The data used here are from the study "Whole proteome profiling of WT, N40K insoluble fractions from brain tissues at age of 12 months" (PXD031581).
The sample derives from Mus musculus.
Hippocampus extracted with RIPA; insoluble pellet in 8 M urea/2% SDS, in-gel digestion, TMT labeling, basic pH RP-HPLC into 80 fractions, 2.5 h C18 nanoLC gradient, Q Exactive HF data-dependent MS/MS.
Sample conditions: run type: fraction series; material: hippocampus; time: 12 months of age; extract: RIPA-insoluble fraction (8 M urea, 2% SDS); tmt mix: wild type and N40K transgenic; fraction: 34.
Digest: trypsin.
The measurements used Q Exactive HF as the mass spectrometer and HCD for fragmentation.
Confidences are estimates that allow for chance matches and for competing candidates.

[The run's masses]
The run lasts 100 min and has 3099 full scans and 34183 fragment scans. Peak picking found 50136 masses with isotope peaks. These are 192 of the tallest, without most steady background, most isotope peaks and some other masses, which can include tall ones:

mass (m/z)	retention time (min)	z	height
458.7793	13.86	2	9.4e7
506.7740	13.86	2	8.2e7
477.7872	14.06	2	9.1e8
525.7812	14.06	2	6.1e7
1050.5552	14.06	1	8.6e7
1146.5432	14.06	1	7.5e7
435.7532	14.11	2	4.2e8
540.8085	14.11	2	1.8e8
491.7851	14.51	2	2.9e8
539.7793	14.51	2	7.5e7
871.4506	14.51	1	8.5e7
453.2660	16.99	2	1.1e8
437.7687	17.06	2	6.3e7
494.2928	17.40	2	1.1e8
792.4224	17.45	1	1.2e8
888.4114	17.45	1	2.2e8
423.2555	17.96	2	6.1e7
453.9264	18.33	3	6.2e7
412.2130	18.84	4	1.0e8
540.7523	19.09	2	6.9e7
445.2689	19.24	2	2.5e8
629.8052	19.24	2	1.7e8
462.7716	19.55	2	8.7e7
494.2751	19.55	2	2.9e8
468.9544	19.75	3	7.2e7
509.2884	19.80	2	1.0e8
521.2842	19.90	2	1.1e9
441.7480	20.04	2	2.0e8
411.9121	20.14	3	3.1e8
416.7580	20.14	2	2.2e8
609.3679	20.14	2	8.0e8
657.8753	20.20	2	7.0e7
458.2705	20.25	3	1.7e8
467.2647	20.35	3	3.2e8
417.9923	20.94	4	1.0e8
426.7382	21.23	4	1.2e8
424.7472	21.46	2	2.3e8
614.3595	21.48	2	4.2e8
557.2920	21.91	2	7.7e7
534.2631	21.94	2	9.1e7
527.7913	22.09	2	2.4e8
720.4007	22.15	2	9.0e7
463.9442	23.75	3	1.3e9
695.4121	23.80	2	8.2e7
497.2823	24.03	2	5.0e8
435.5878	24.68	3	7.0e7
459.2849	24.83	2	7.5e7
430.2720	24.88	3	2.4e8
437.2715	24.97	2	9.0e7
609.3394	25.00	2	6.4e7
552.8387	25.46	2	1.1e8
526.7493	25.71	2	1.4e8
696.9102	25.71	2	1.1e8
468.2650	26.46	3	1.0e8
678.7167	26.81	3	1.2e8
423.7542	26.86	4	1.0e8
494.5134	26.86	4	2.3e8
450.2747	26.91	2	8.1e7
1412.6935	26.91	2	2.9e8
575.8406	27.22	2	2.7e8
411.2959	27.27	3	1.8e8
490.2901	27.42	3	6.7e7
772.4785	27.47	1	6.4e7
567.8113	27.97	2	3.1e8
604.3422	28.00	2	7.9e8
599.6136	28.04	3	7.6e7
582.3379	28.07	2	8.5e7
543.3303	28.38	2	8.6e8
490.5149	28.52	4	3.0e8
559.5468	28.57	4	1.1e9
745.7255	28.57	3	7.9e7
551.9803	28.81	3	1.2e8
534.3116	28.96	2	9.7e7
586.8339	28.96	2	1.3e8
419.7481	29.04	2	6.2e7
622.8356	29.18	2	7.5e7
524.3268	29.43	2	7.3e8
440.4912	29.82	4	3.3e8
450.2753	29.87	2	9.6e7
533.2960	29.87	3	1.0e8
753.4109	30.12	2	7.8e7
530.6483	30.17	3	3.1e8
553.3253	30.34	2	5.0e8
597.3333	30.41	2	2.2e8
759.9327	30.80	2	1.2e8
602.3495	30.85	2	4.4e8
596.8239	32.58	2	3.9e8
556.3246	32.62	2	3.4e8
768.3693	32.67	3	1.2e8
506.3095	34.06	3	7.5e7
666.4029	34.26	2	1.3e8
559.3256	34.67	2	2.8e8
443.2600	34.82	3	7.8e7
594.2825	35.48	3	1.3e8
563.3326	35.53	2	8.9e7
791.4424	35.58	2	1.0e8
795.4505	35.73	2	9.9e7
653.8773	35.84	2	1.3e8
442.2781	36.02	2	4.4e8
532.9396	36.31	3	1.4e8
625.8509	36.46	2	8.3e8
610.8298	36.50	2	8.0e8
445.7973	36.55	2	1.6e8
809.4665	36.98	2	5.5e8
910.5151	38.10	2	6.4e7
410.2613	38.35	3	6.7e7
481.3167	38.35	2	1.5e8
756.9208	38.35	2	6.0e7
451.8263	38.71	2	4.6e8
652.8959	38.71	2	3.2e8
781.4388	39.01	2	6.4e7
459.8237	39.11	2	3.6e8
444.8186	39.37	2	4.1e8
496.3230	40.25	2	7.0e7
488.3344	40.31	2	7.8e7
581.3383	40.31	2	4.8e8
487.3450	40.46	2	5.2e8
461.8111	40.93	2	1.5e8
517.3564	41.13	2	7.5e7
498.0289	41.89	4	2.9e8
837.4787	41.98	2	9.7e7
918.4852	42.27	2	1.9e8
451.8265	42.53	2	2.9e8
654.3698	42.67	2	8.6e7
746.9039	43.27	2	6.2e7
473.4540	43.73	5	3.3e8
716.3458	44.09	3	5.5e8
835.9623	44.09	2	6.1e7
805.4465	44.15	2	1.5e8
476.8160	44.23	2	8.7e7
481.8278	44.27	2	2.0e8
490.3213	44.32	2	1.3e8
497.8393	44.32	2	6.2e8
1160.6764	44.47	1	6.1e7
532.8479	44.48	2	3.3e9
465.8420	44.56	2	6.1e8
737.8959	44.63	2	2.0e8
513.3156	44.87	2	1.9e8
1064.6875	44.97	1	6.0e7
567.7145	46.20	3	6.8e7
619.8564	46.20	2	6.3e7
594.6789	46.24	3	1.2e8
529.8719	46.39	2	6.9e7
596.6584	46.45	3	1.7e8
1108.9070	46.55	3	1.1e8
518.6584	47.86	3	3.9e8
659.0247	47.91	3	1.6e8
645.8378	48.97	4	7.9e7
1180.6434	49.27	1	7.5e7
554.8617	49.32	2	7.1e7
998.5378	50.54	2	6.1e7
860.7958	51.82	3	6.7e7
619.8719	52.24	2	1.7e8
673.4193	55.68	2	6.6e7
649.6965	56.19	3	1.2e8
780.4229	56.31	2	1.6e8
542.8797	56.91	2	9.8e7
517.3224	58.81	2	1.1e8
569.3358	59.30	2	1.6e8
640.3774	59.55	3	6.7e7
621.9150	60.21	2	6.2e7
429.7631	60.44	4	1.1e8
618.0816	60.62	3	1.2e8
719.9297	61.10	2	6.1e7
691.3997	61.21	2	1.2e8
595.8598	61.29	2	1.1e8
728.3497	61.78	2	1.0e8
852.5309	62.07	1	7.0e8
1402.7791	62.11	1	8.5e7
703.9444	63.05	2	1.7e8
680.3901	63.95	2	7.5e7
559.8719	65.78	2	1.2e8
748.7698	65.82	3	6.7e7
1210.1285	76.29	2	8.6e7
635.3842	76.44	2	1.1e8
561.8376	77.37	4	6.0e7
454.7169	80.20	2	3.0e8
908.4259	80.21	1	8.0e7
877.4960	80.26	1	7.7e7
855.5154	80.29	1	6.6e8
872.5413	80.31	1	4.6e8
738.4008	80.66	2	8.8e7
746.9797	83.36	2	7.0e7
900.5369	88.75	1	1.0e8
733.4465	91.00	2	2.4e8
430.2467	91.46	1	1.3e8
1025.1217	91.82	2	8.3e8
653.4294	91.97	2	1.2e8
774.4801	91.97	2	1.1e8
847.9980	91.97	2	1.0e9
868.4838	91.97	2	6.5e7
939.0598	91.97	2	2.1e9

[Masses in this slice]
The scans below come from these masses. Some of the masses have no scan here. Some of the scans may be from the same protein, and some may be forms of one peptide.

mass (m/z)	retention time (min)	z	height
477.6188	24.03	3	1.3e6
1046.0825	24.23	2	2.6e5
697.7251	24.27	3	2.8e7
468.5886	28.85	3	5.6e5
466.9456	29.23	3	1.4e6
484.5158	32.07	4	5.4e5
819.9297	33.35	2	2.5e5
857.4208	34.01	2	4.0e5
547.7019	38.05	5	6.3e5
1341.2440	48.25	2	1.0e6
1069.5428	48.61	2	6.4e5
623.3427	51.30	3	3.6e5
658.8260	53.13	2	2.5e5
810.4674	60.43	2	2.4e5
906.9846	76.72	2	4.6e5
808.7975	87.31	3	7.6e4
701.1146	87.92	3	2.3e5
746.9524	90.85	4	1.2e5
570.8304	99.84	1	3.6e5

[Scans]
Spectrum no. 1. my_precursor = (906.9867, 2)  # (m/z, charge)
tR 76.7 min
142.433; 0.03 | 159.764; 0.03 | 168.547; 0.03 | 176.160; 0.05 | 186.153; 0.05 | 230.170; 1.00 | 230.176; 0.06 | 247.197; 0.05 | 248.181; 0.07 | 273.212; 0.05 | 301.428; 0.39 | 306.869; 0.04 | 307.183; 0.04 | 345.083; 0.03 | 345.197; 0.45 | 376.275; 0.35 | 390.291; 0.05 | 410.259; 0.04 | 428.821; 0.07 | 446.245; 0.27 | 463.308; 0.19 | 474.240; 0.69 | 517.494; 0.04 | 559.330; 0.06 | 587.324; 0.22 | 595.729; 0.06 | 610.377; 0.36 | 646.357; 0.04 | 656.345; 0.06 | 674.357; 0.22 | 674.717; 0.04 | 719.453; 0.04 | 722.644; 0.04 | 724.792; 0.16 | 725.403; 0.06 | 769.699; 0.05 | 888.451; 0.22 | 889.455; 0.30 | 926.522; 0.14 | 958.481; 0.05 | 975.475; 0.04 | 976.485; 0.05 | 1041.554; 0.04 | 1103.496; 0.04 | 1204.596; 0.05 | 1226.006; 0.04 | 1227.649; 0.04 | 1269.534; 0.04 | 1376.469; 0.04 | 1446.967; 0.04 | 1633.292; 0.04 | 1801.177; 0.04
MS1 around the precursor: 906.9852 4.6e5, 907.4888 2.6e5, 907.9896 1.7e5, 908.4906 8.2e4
Fragment ions: 230.170 (whole tag); 345.197 (b1); 376.275 (y1); 446.245 (a2); 463.308 (y2); 474.240 (b2); 559.330 (a3); 587.324 (b3); 610.377 (y3); 646.357 (a4); 656.345 (b4-H2O); 674.357 (b4); 725.403 (y4); 888.451 (b6); 975.475 (b7)
Interpretation: [+229.1629]-DEISVDSLDFSK[+229.1629]
Assignment confidence: 0.99

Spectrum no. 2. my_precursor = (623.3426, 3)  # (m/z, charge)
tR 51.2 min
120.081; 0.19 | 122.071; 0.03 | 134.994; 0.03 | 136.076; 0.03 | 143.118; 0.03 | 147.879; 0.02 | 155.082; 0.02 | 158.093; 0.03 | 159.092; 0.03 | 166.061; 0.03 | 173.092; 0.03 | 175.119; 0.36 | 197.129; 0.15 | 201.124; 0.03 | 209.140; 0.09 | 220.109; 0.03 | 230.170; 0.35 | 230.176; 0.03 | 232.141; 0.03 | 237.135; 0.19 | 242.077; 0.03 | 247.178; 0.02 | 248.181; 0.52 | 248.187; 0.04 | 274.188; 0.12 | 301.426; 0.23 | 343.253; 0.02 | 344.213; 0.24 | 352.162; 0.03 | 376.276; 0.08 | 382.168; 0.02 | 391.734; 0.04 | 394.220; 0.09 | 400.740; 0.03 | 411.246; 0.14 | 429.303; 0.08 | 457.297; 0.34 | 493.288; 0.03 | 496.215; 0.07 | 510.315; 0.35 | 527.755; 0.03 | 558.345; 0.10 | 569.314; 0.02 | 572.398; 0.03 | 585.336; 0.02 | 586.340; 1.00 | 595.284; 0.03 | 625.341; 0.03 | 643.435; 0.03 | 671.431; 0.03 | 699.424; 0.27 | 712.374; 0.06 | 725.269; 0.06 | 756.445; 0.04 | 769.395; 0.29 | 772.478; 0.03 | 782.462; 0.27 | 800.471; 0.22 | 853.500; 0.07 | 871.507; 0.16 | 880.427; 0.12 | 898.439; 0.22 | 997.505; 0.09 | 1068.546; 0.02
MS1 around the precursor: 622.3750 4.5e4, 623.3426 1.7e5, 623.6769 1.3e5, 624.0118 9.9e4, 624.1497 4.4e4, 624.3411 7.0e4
Fragment ions: 155.082 (internal-TA-H2O); 158.093 (y1-NH3); 173.092 (internal-TA); 175.119 (y1); 209.140 (internal-VH-CO); 230.170 (whole tag); 237.135 (internal-VH); 274.188 (y2); 344.213 (b1); 352.162 (internal-DVH); 394.220 (y3-NH3); 411.246 (y3); 429.303 (a2); 457.297 (b2); 493.288 (y4-NH3); 510.315 (y4); 558.345 (a3); 569.314 (b3-NH3); 586.340 (b3); 625.341 (y5); 671.431 (a4); 699.424 (b4); 712.374 (y6); 769.395 (y7); 772.478 (a5); 782.462 (b5-H2O); 800.471 (b5); 853.500 (b6-H2O); 871.507 (b6); 880.427 (y8-H2O); 898.439 (y8); 997.505 (y9); 1068.546 (y10)
Interpretation: [+229.1629]-NLELTAVEGSDVHVR
Assignment confidence: 0.99

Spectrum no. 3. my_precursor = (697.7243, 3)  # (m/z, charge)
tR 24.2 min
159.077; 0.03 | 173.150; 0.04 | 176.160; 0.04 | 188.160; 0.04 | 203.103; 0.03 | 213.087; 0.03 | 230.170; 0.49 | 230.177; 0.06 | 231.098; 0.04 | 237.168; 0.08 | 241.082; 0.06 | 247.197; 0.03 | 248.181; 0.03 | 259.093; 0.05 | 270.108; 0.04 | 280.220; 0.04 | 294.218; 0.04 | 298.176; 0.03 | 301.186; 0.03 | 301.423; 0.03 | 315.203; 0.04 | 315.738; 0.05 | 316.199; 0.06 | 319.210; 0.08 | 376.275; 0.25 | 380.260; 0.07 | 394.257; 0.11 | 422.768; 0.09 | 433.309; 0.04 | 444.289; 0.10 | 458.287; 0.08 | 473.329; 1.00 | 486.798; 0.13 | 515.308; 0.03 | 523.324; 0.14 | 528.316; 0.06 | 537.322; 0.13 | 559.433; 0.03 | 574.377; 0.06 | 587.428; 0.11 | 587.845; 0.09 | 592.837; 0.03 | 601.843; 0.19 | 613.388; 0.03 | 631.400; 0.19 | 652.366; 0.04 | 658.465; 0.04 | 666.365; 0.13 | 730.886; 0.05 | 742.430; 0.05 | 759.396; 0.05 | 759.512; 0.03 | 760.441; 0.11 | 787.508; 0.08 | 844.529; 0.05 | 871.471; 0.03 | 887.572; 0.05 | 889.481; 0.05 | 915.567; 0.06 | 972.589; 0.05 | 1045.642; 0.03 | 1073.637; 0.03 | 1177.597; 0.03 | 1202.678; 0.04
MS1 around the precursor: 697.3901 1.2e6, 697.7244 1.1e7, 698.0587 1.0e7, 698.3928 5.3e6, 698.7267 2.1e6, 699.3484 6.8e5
Fragment ions: 159.077 (internal-GT); 203.103 (internal-TE-CO); 213.087 (internal-TE-H2O); 230.170 (whole tag); 231.098 (internal-TE); 237.168 (y2²⁺); 241.082 (internal-EE-H2O); 259.093 (internal-EE); 294.218 (b1²⁺); 316.199 (y4²⁺); 376.275 (y1); 394.257 (b3²⁺); 422.768 (b4²⁺); 458.287 (b5²⁺); 473.329 (y2); 486.798 (b6²⁺); 528.316 (b7-H2O²⁺); 537.322 (b7²⁺); 559.433 (a1); 574.377 (y3); 587.428 (b1); 592.837 (b8-H2O²⁺); 601.843 (b8²⁺); 613.388 (y4-H2O); 631.400 (y4); 658.465 (b2); 666.365 (b9²⁺); 730.886 (b10²⁺); 742.430 (y5-H2O); 759.396 (b11²⁺); 759.512 (a3); 760.441 (y5); 787.508 (b3); 844.529 (b4); 871.471 (y6-H2O); 887.572 (a5); 889.481 (y6); 915.567 (b5); 972.589 (b6); 1045.642 (a7); 1073.637 (b7); 1202.678 (b8)
Interpretation: [+229.1629]-K[+229.1629]AEGAGTEEEGTPK[+229.1629]
Assignment confidence: 0.99

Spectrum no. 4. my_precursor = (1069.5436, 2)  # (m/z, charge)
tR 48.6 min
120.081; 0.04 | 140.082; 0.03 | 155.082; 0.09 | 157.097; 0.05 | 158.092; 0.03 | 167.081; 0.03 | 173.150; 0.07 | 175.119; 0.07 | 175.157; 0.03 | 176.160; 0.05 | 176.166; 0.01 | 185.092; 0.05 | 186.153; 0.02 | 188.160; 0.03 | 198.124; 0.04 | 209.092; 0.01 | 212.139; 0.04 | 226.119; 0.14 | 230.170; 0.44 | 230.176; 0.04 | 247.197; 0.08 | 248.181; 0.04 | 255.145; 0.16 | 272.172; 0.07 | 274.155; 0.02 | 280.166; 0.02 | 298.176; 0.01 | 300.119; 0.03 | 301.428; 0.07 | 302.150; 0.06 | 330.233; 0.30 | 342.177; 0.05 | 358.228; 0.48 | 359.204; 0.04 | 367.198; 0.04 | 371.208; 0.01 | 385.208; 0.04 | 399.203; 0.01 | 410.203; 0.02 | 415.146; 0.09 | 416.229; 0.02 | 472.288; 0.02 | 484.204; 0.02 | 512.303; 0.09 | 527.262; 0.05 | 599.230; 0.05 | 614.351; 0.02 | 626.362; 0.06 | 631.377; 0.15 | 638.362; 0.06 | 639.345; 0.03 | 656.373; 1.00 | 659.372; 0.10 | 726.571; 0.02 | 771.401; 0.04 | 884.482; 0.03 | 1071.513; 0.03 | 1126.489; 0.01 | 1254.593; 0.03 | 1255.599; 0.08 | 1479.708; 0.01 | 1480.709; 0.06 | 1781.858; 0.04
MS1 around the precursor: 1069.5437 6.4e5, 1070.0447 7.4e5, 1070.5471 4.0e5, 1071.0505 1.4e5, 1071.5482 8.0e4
Fragment ions: 120.081 (imm F); 155.082 (internal-PG); 157.097 (internal-PS-CO); 158.092 (y1-NH3); 167.081 (internal-PS-H2O); 175.119 (y1); 185.092 (internal-PS); 198.124 (internal-PQ-CO); 226.119 (internal-PQ); 230.170 (whole tag); 255.145 (y2-NH3); 272.172 (y2); 280.166 (internal-PSL-H2O); 298.176 (internal-PSL); 300.119 (internal-PSD); 302.150 (internal-PGF); 330.233 (a1); 342.177 (y3-NH3); 358.228 (b1); 359.204 (y3); 385.208 (internal-PSLS); 399.203 (internal-PGFP); 410.203 (internal-PQPS); 415.146 (internal-PSDD); 472.288 (y4); 484.204 (internal-PSPSD); 512.303 (b3); 527.262 (internal-PGFPQ); 599.230 (internal-PSPSDD); 631.377 (a4); 638.362 (y6-H2O); 639.345 (y6-NH3); 656.373 (y6); 659.372 (b4); 771.401 (y7); 884.482 (b6); 1254.593 (y12); 1479.708 (y14)
Interpretation: [+229.1629]-QPGFPQPSPSDDPSLSPR
Assignment confidence: 0.99

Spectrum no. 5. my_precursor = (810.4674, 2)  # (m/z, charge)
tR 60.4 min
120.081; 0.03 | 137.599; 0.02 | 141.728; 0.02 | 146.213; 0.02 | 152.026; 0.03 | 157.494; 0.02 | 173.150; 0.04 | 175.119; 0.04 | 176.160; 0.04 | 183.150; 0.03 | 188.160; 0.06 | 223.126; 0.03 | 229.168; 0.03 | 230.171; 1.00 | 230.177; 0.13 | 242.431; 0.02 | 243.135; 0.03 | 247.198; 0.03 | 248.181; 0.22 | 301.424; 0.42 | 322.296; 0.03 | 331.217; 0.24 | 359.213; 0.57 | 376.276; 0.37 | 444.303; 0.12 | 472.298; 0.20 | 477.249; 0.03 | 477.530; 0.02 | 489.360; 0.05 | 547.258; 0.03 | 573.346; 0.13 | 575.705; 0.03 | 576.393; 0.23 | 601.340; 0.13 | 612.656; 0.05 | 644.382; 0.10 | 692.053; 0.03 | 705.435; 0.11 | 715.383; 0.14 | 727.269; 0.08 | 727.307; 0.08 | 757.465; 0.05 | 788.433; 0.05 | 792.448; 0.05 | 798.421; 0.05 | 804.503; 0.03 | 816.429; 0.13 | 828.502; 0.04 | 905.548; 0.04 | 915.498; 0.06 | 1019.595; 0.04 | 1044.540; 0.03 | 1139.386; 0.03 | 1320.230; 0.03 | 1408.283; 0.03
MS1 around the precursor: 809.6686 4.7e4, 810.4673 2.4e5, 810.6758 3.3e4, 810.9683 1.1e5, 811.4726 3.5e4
Fragment ions: 230.171 (whole tag); 243.135 (internal-LE); 331.217 (a1); 359.213 (b1); 376.276 (y1); 444.303 (a2); 472.298 (b2); 489.360 (y2); 573.346 (a3); 576.393 (y3); 601.340 (b3); 705.435 (y4); 715.383 (b4); 788.433 (a5); 798.421 (b5-H2O); 804.503 (y5); 816.429 (b5); 905.548 (y6); 915.498 (b6); 1019.595 (y7); 1044.540 (b7)
Interpretation: [+229.1629]-ELENTVESLK[+229.1629]
Assignment confidence: 0.99

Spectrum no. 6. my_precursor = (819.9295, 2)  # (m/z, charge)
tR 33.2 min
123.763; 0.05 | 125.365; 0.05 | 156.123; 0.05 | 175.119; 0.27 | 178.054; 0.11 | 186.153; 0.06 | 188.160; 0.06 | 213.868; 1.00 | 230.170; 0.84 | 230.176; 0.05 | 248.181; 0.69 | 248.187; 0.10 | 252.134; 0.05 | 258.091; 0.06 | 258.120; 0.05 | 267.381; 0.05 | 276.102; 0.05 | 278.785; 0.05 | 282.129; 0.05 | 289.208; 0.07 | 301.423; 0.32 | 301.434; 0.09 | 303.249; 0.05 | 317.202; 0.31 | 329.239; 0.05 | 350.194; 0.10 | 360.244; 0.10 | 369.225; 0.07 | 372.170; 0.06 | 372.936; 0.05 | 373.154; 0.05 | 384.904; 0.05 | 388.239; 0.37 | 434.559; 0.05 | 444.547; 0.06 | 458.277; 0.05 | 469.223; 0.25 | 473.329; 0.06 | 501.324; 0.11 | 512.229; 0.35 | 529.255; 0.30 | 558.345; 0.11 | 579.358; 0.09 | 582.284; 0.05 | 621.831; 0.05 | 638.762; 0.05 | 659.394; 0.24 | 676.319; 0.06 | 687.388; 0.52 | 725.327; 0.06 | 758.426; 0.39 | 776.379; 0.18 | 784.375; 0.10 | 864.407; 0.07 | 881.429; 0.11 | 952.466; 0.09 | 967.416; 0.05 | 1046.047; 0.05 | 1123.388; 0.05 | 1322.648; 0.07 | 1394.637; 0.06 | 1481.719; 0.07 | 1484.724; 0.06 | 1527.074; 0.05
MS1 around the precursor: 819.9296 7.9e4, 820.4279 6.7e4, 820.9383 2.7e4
Fragment ions: 175.119 (y1); 230.170 (whole tag); 252.134 (internal-PPG); 289.208 (a1); 317.202 (b1); 360.244 (a2); 388.239 (b2); 473.329 (a3); 501.324 (b3); 512.229 (y4-NH3); 529.255 (y4); 558.345 (b4); 659.394 (a5); 687.388 (b5); 758.426 (b6); 784.375 (y7); 864.407 (y8-NH3); 881.429 (y8); 952.466 (y9); 1322.648 (y13)
Interpretation: [+229.1629]-SALGEAPPGTPPC[+57.0215]R
Assignment confidence: 0.99

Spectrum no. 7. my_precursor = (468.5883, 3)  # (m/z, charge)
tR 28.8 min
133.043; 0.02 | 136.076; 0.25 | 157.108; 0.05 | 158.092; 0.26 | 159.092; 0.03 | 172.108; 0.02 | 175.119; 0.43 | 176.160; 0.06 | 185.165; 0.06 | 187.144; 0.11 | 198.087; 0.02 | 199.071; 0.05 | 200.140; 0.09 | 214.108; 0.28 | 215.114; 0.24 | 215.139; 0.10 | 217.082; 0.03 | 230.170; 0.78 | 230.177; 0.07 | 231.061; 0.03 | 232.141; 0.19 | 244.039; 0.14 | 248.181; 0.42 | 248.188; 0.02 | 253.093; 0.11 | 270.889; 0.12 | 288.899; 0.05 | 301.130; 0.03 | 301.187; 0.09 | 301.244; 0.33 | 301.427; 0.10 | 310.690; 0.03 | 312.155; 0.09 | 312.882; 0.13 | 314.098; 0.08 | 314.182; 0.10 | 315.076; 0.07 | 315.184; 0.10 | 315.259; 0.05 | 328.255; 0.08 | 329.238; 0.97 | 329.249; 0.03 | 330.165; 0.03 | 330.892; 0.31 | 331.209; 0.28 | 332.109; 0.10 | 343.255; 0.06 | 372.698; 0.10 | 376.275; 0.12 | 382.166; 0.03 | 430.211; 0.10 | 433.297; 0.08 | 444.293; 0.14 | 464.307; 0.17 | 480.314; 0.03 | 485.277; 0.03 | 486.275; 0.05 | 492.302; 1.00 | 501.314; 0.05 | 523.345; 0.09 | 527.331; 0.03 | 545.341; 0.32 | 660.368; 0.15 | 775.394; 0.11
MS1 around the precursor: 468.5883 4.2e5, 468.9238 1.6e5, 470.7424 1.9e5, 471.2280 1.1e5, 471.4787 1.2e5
Fragment ions: 136.076 (imm Y); 157.108 (y1-H2O); 158.092 (y1-NH3); 175.119 (y1); 187.144 (internal-TL-CO); 199.071 (internal-DT-H2O); 215.114 (y2-NH3); 215.139 (internal-TL); 217.082 (internal-DT); 230.170 (whole tag); 231.061 (internal-DD); 232.141 (y2); 253.093 (internal-HD); 301.130 (internal-YH); 301.244 (a1); 312.155 (internal-DTL-H2O); 314.098 (internal-DDT-H2O); 314.182 (y3-NH3); 315.184 (b3²⁺); 329.238 (b1); 330.165 (internal-DTL); 331.209 (y3); 332.109 (internal-DDT); 372.698 (b4²⁺); 430.211 (b5²⁺); 444.293 (y4); 464.307 (a2); 492.302 (b2); 527.331 (y5-H2O); 545.341 (y5); 660.368 (y6); 775.394 (y7)
Interpretation: [+229.1629]-VYHDDTLVGR
Assignment confidence: 0.99

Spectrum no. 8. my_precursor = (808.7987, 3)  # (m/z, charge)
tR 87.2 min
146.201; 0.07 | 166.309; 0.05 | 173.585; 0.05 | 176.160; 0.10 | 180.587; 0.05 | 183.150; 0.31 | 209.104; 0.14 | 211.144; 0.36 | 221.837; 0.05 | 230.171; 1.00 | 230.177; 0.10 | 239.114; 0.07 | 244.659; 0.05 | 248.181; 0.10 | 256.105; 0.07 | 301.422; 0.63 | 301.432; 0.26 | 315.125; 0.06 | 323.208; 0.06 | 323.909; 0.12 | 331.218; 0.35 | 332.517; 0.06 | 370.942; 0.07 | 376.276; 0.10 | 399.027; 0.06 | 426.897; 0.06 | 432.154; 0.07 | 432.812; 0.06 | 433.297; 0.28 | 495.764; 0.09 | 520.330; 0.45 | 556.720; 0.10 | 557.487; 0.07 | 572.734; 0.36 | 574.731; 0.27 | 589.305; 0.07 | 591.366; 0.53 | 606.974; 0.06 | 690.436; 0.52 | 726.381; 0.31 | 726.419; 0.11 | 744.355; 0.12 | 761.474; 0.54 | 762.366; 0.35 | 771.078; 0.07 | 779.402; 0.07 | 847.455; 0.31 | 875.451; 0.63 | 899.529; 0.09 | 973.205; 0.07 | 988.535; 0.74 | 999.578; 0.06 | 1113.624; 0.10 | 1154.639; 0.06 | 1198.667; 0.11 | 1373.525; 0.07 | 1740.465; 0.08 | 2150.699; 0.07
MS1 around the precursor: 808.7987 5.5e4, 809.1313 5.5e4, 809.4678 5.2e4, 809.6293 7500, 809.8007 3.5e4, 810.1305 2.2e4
Fragment ions: 183.150 (internal-LP-CO); 209.104 (internal-HA); 211.144 (internal-LP); 230.171 (whole tag); 239.114 (internal-TH); 331.218 (b1); 376.276 (y1); 432.154 (internal-PC[+57.0215]SS); 433.297 (y2); 520.330 (y3); 591.366 (y4); 690.436 (y5); 744.355 (b5-H2O); 761.474 (y6); 762.366 (b5); 847.455 (a6); 875.451 (b6); 988.535 (b7); 999.578 (y8); 1113.624 (y9); 1198.667 (b9)
Interpretation: [+229.1629]-TPC[+57.0215]SSLLPLLNTHAVASGK[+229.1629]
Assignment confidence: 0.99

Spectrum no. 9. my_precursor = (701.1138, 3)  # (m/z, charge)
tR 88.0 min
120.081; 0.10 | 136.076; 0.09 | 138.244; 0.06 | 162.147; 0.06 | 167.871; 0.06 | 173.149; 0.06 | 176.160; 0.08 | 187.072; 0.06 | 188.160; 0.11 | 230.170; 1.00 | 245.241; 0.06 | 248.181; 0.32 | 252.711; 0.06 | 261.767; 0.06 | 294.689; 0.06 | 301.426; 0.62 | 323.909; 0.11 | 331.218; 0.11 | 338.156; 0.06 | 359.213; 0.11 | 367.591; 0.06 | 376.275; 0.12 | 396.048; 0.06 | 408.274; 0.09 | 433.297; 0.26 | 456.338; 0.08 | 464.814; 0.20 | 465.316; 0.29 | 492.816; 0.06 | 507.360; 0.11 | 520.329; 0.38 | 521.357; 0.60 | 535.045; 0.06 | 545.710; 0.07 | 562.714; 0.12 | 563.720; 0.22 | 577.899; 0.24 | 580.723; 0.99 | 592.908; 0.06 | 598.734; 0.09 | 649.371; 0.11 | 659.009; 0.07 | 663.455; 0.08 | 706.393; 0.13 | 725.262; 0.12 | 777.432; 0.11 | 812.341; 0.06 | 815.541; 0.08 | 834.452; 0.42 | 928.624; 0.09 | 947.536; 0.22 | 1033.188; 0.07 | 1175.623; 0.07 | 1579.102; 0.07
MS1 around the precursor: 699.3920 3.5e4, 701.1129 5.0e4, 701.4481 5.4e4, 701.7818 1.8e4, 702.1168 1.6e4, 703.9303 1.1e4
Fragment ions: 230.170 (whole tag); 331.218 (a1); 359.213 (b1); 376.275 (y1); 408.274 (b3²⁺); 433.297 (y2); 464.814 (b4²⁺); 520.329 (y3); 521.357 (b5²⁺); 577.899 (b6²⁺); 649.371 (y4); 706.393 (y5); 777.432 (y6); 815.541 (b3); 834.452 (y7); 928.624 (b4); 947.536 (y8)
Interpretation: [+229.1629]-EVK[+229.1629]LLLLGAGESGK[+229.1629]
Assignment confidence: 0.99

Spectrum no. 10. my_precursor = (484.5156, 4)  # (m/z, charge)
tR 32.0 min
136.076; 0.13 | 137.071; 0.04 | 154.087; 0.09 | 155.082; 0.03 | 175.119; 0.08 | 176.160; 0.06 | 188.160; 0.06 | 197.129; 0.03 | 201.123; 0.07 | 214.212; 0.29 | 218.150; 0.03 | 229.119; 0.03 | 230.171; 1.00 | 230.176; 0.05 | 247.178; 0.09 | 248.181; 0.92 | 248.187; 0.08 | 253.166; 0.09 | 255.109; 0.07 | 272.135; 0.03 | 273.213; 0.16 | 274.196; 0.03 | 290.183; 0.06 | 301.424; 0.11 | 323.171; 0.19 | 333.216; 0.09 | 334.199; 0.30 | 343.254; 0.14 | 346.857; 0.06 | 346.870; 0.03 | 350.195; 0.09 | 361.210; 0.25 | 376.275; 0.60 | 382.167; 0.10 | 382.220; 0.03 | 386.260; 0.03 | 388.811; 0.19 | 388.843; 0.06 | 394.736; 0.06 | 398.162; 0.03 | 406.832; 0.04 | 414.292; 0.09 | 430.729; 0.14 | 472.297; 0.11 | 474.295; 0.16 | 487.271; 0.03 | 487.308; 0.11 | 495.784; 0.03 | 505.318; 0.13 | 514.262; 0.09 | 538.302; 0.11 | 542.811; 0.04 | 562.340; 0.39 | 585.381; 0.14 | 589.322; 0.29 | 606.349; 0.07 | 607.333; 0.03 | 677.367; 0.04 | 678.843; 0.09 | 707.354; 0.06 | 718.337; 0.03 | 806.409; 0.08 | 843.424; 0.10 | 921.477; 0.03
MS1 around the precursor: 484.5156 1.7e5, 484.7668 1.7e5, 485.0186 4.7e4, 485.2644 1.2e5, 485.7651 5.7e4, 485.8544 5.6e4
Fragment ions: 230.171 (whole tag); 253.166 (y2²⁺); 333.216 (a1); 361.210 (b1); 376.275 (y1); 430.729 (b5²⁺); 474.295 (b2); 487.271 (b6²⁺); 487.308 (y2-H2O); 505.318 (y2); 514.262 (internal-N[+0.9840]LRE); 538.302 (y7²⁺); 562.340 (y3); 589.322 (b3); 677.367 (y4); 678.843 (b9-NH3²⁺); 707.354 (b10-NH3²⁺); 806.409 (y5); 843.424 (b5-NH3)
Interpretation: [+229.1629]-MIDRN[+0.9840]LREDGEK[+229.1629]
Assignment confidence: 0.75
Alternative assignments: [+229.1629]-MIDR[+0.9840]NLREDGEK[+229.1629] 0.20
The doubt is over which residue is modified.

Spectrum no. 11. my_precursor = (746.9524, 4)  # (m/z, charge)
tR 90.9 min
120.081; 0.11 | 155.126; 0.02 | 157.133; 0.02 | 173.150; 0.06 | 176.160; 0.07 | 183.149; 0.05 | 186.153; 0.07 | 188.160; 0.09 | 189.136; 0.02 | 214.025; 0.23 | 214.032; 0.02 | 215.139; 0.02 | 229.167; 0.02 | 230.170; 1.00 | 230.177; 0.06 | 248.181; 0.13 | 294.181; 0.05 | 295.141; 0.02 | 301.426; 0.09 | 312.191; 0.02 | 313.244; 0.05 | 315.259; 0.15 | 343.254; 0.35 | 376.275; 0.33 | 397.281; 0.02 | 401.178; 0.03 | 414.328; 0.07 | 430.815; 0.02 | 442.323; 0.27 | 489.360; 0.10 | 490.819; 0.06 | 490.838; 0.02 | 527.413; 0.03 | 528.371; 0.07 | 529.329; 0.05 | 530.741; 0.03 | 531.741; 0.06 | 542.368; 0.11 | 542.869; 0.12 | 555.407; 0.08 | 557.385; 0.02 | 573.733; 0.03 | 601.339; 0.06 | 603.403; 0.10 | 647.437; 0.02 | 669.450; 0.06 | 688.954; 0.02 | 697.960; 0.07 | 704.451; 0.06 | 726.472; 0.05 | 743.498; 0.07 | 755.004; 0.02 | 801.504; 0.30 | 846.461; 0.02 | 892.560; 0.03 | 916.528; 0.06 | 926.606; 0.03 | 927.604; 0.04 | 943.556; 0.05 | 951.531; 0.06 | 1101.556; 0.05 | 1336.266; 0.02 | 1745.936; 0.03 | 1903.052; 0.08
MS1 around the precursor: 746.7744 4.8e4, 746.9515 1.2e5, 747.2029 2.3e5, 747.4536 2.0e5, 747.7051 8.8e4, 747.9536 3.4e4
Fragment ions: 120.081 (imm F); 215.139 (internal-IT); 230.170 (whole tag); 294.181 (internal-PIT-H2O); 312.191 (internal-PIT); 315.259 (a1); 343.254 (b1); 376.275 (y1); 401.178 (internal-ERD); 414.328 (a2); 442.323 (b2); 489.360 (y2); 527.413 (a3); 529.329 (internal-NGK[+229.1629]); 542.368 (b6²⁺); 542.869 (b6²⁺ iso1); 555.407 (b3); 601.339 (y8²⁺); 603.403 (y3); 647.437 (b8²⁺); 669.450 (b4); 688.954 (b9-H2O²⁺); 697.960 (b9²⁺); 704.451 (y4); 726.472 (b5); 801.504 (y5); 846.461 (y12²⁺); 892.560 (b12²⁺); 916.528 (y6); 951.531 (y14²⁺)
Interpretation: [+229.1629]-LVINGK[+229.1629]PITIFQ[+0.9840]ERDPTNIK[+229.1629]
Assignment confidence: 0.95

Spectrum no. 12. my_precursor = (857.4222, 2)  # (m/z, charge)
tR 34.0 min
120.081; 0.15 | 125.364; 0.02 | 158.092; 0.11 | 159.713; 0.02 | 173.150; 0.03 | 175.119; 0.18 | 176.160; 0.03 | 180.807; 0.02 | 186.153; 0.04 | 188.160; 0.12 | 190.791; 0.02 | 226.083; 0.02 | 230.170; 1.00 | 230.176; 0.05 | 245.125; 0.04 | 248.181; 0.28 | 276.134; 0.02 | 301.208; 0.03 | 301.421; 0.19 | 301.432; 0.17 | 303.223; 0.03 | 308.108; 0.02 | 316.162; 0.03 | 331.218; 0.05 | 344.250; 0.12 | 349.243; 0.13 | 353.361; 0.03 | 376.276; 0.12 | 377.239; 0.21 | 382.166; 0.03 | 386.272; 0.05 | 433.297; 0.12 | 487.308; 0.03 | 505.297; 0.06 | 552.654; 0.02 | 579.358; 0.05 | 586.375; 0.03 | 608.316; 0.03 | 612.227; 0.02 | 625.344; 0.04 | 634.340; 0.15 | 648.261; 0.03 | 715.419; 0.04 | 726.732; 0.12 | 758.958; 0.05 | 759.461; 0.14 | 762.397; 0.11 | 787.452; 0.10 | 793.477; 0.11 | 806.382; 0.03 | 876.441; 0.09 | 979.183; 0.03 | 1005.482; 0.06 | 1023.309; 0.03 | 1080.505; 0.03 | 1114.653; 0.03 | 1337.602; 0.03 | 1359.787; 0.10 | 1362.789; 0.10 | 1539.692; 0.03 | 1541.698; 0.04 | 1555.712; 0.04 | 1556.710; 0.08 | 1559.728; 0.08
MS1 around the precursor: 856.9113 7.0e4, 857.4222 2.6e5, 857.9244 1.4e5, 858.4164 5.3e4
Fragment ions: 120.081 (imm F); 158.092 (y1-NH3); 175.119 (y1); 230.170 (whole tag); 245.125 (y2-NH3); 316.162 (y3-NH3); 349.243 (a1); 377.239 (b1); 505.297 (b2); 608.316 (y5); 634.340 (b3); 762.397 (b4); 876.441 (b5); 1005.482 (b6); 1080.505 (y9); 1337.602 (y11)
Interpretation: [+229.1629]-FQEQNETFQASR
Assignment confidence: 0.99

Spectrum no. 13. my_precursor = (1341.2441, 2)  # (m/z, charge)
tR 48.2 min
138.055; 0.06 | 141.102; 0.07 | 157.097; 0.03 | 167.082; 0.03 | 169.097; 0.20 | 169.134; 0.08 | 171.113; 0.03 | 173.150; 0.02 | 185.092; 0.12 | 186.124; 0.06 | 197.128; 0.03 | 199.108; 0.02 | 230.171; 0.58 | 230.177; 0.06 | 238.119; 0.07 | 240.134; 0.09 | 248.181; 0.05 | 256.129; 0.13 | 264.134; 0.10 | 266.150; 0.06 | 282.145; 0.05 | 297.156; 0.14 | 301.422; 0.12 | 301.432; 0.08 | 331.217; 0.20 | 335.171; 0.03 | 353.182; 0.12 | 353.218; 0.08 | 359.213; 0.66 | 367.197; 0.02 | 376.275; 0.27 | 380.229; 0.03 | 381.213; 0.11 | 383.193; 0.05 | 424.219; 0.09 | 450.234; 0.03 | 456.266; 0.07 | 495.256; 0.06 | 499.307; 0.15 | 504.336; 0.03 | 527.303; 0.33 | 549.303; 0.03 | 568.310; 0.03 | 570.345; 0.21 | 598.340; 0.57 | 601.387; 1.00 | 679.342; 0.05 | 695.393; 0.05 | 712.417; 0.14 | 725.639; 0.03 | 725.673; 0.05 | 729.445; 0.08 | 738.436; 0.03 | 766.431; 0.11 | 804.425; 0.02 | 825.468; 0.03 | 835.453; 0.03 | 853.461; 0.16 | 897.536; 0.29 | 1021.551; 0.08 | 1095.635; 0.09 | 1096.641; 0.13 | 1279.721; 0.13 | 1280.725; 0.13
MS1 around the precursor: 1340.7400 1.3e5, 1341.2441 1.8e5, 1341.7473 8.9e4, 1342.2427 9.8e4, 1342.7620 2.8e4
Fragment ions: 141.102 (internal-PA-CO); 157.097 (internal-SP-CO); 167.082 (internal-SP-H2O); 169.097 (internal-PA); 169.134 (internal-PV-CO); 171.113 (internal-PT-CO); 185.092 (internal-SP); 197.128 (internal-PV); 199.108 (internal-PT); 230.171 (whole tag); 238.119 (internal-PAS-H2O); 240.134 (internal-PAA); 256.129 (internal-PAS); 264.134 (internal-PSP-H2O); 266.150 (internal-PAP); 282.145 (internal-PSP); 297.156 (internal-PAQ); 331.217 (a1); 353.182 (internal-PASP); 359.213 (b1); 367.197 (internal-PTPA); 376.275 (y1); 381.213 (internal-PSPV); 383.193 (internal-PSPT); 424.219 (internal-PASPA); 450.234 (internal-PAPSP); 456.266 (b2); 495.256 (internal-PTPAQ); 499.307 (a3); 504.336 (y2); 527.303 (b3); 549.303 (internal-PAPSPV); 570.345 (a4); 598.340 (b4); 601.387 (y3); 695.393 (b5); 712.417 (y4-NH3); 729.445 (y4); 738.436 (a6); 766.431 (b6); 825.468 (a7); 835.453 (b7-H2O); 853.461 (b7); 897.536 (y6); 1021.551 (b9); 1095.635 (y8); 1096.641 (y8 iso1); 1279.721 (y10); 1280.725 (y10 iso1)
Interpretation: [+229.1629]-EPAAPASPAPSPVPSPTPAQPQK[+229.1629] at M+1
Assignment confidence: 0.99

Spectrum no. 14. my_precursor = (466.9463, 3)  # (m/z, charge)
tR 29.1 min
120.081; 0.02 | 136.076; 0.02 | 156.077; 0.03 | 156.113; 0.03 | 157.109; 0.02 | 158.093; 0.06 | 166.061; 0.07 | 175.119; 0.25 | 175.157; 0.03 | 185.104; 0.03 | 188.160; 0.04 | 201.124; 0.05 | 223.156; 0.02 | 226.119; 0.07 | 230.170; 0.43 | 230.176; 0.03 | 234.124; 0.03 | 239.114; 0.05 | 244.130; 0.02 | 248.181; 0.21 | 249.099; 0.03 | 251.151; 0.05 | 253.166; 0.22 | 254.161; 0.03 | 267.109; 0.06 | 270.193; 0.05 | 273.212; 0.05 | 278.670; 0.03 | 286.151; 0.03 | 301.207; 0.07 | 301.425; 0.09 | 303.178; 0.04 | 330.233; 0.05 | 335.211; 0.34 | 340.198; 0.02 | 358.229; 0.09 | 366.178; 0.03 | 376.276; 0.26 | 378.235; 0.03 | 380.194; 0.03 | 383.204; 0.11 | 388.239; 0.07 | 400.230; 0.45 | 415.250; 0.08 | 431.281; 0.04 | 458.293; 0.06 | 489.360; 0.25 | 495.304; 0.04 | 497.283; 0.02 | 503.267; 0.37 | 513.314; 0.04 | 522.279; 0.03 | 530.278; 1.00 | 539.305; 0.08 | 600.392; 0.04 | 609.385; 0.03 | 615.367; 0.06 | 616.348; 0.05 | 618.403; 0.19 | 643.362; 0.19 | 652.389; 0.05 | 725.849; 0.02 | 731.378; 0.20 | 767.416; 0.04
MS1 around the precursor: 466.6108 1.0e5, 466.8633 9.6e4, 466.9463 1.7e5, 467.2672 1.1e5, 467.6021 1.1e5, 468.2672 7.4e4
Fragment ions: 230.170 (whole tag); 330.233 (a1); 358.229 (b1); 366.178 (internal-DIH); 376.276 (y1); 378.235 (y4²⁺); 380.194 (internal-IHE); 415.250 (b2); 489.360 (y2); 503.267 (b7-NH3²⁺); 530.278 (b3); 600.392 (y3-H2O); 615.367 (a4); 618.403 (y3); 643.362 (b4)
Interpretation: [+229.1629]-QGDIHELK[+229.1629] at M+1
Assignment confidence: 0.99

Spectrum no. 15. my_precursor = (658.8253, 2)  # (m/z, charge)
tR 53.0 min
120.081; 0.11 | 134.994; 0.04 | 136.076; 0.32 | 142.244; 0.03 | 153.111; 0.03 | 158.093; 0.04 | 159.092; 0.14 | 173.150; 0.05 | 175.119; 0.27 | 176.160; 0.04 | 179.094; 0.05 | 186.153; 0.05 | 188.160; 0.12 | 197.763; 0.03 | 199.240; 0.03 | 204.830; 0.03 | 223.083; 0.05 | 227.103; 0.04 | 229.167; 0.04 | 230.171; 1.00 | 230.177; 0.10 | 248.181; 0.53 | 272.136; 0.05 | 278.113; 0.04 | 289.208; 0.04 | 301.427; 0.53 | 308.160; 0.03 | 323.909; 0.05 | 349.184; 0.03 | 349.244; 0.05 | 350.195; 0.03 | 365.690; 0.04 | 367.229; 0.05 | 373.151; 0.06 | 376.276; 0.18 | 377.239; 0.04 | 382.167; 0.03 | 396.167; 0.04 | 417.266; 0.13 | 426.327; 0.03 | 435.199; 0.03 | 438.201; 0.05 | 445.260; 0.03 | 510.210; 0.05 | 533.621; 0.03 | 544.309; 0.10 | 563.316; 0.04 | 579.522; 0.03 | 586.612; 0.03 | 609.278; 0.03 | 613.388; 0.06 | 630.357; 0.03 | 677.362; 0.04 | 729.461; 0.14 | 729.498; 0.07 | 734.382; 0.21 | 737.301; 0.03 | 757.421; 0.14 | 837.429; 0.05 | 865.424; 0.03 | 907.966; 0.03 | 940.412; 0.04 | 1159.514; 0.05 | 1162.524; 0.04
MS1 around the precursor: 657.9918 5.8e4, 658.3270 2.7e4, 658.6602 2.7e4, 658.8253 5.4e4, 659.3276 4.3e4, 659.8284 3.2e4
Fragment ions: 120.081 (imm F); 136.076 (imm Y); 158.093 (y1-NH3); 159.092 (imm W); 175.119 (y1); 230.171 (whole tag); 272.136 (y2-NH3); 349.244 (a1); 377.239 (b1); 435.199 (y3-NH3); 563.316 (b2); 677.362 (b3); 734.382 (b4); 737.301 (y6-NH3); 837.429 (a5); 865.424 (b5); 940.412 (y7)
Interpretation: [+229.1629]-FWNGMYNR
Assignment confidence: 0.98

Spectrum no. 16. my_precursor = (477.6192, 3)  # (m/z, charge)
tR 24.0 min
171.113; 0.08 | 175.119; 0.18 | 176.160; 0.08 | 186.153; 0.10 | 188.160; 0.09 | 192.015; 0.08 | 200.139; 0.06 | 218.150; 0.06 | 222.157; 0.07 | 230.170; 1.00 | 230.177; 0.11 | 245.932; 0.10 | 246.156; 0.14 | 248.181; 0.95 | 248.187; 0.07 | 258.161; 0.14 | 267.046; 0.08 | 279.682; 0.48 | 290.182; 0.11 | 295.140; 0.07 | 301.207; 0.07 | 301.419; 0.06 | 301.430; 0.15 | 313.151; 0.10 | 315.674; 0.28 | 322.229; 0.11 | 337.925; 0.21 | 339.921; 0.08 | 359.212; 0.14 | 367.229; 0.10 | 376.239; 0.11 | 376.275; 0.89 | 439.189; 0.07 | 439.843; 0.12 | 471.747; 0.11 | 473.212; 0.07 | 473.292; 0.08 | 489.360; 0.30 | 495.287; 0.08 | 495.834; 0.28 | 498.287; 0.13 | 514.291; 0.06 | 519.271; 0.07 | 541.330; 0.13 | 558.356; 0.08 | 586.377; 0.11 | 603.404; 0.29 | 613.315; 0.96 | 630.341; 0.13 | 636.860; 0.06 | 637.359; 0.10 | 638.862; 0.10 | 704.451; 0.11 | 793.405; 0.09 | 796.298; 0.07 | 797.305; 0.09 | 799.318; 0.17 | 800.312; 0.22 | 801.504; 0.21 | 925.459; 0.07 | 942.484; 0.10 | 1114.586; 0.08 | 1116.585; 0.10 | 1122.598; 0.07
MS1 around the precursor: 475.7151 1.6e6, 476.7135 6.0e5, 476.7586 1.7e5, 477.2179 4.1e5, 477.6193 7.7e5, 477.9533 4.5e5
Compared with scan 11, the neutral mass is about 1553.94 Da lighter. Shared peaks include scan 11's y1, y2, y3, y4 and y5.
Fragment ions: 230.170 (whole tag); 258.161 (b2²⁺); 295.140 (internal-PTN-H2O); 313.151 (internal-PTN); 315.674 (b3²⁺); 359.212 (b1); 376.275 (y1); 471.747 (b6²⁺); 489.360 (y2); 498.287 (b2-NH3); 586.377 (y3-NH3); 603.404 (y3); 613.315 (b3-NH3); 630.341 (b3); 704.451 (y4); 801.504 (y5); 925.459 (b6-NH3); 942.484 (b6)
Interpretation: [+229.1629]-ERDPTNIK[+229.1629]
Assignment confidence: 0.99

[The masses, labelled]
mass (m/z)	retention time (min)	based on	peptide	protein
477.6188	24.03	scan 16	[+229.1629]-ERDPTNIK[+229.1629]	Gapdh
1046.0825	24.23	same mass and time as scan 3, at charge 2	[+229.1629]-K[+229.1629]AEGAGTEEEGTPK[+229.1629]	Basp1
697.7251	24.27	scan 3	[+229.1629]-K[+229.1629]AEGAGTEEEGTPK[+229.1629]	Basp1
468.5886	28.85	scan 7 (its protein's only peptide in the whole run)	[+229.1629]-VYHDDTLVGR	Nhsl3 (rests on one peptide)
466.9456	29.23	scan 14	[+229.1629]-QGDIHELK[+229.1629] at M+1	-
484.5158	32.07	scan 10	[+229.1629]-MIDRN[+0.9840]LREDGEK[+229.1629] (site uncertain)	Gnai1 (or a close relative)
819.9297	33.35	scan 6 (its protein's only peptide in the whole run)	[+229.1629]-SALGEAPPGTPPC[+57.0215]R	Znf428 (rests on one peptide)
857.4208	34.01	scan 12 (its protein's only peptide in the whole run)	[+229.1629]-FQEQNETFQASR	Golga1 (rests on one peptide)
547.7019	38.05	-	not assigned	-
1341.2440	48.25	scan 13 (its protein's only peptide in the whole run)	[+229.1629]-EPAAPASPAPSPVPSPTPAQPQK[+229.1629] at M+1	Map7d1 (rests on one peptide)
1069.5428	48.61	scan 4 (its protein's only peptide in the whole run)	[+229.1629]-QPGFPQPSPSDDPSLSPR	Ppp1r14a (rests on one peptide)
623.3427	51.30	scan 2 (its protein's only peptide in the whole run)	[+229.1629]-NLELTAVEGSDVHVR	Mecr (rests on one peptide)
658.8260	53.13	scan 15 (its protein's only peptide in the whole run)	[+229.1629]-FWNGMYNR	Mtmr7 (rests on one peptide)
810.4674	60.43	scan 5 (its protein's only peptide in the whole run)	[+229.1629]-ELENTVESLK[+229.1629]	Cep162 (rests on one peptide)
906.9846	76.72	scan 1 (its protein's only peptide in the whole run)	[+229.1629]-DEISVDSLDFSK[+229.1629]	Ppp2r2b (rests on one peptide)
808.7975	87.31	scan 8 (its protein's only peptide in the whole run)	[+229.1629]-TPC[+57.0215]SSLLPLLNTHAVASGK[+229.1629]	Spats2l (rests on one peptide)
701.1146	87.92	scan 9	[+229.1629]-EVK[+229.1629]LLLLGAGESGK[+229.1629]	Gnai1 (or a close relative)
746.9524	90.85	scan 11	[+229.1629]-LVINGK[+229.1629]PITIFQ[+0.9840]ERDPTNIK[+229.1629]	Gapdh
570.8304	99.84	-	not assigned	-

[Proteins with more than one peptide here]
- Scans 9 and 10: 2 peptides of Guanine nucleotide-binding protein G(i) subunit alpha-1 (Gnai1, B2RSH2). These scans cover residues 18-29 and 33-46 of its 354 residues. Each could also come from a close relative.
- Scans 11 and 16: 2 peptides of Glyceraldehyde-3-phosphate dehydrogenase (Gapdh, P16858). These scans cover residues 65-84 of its 333 residues.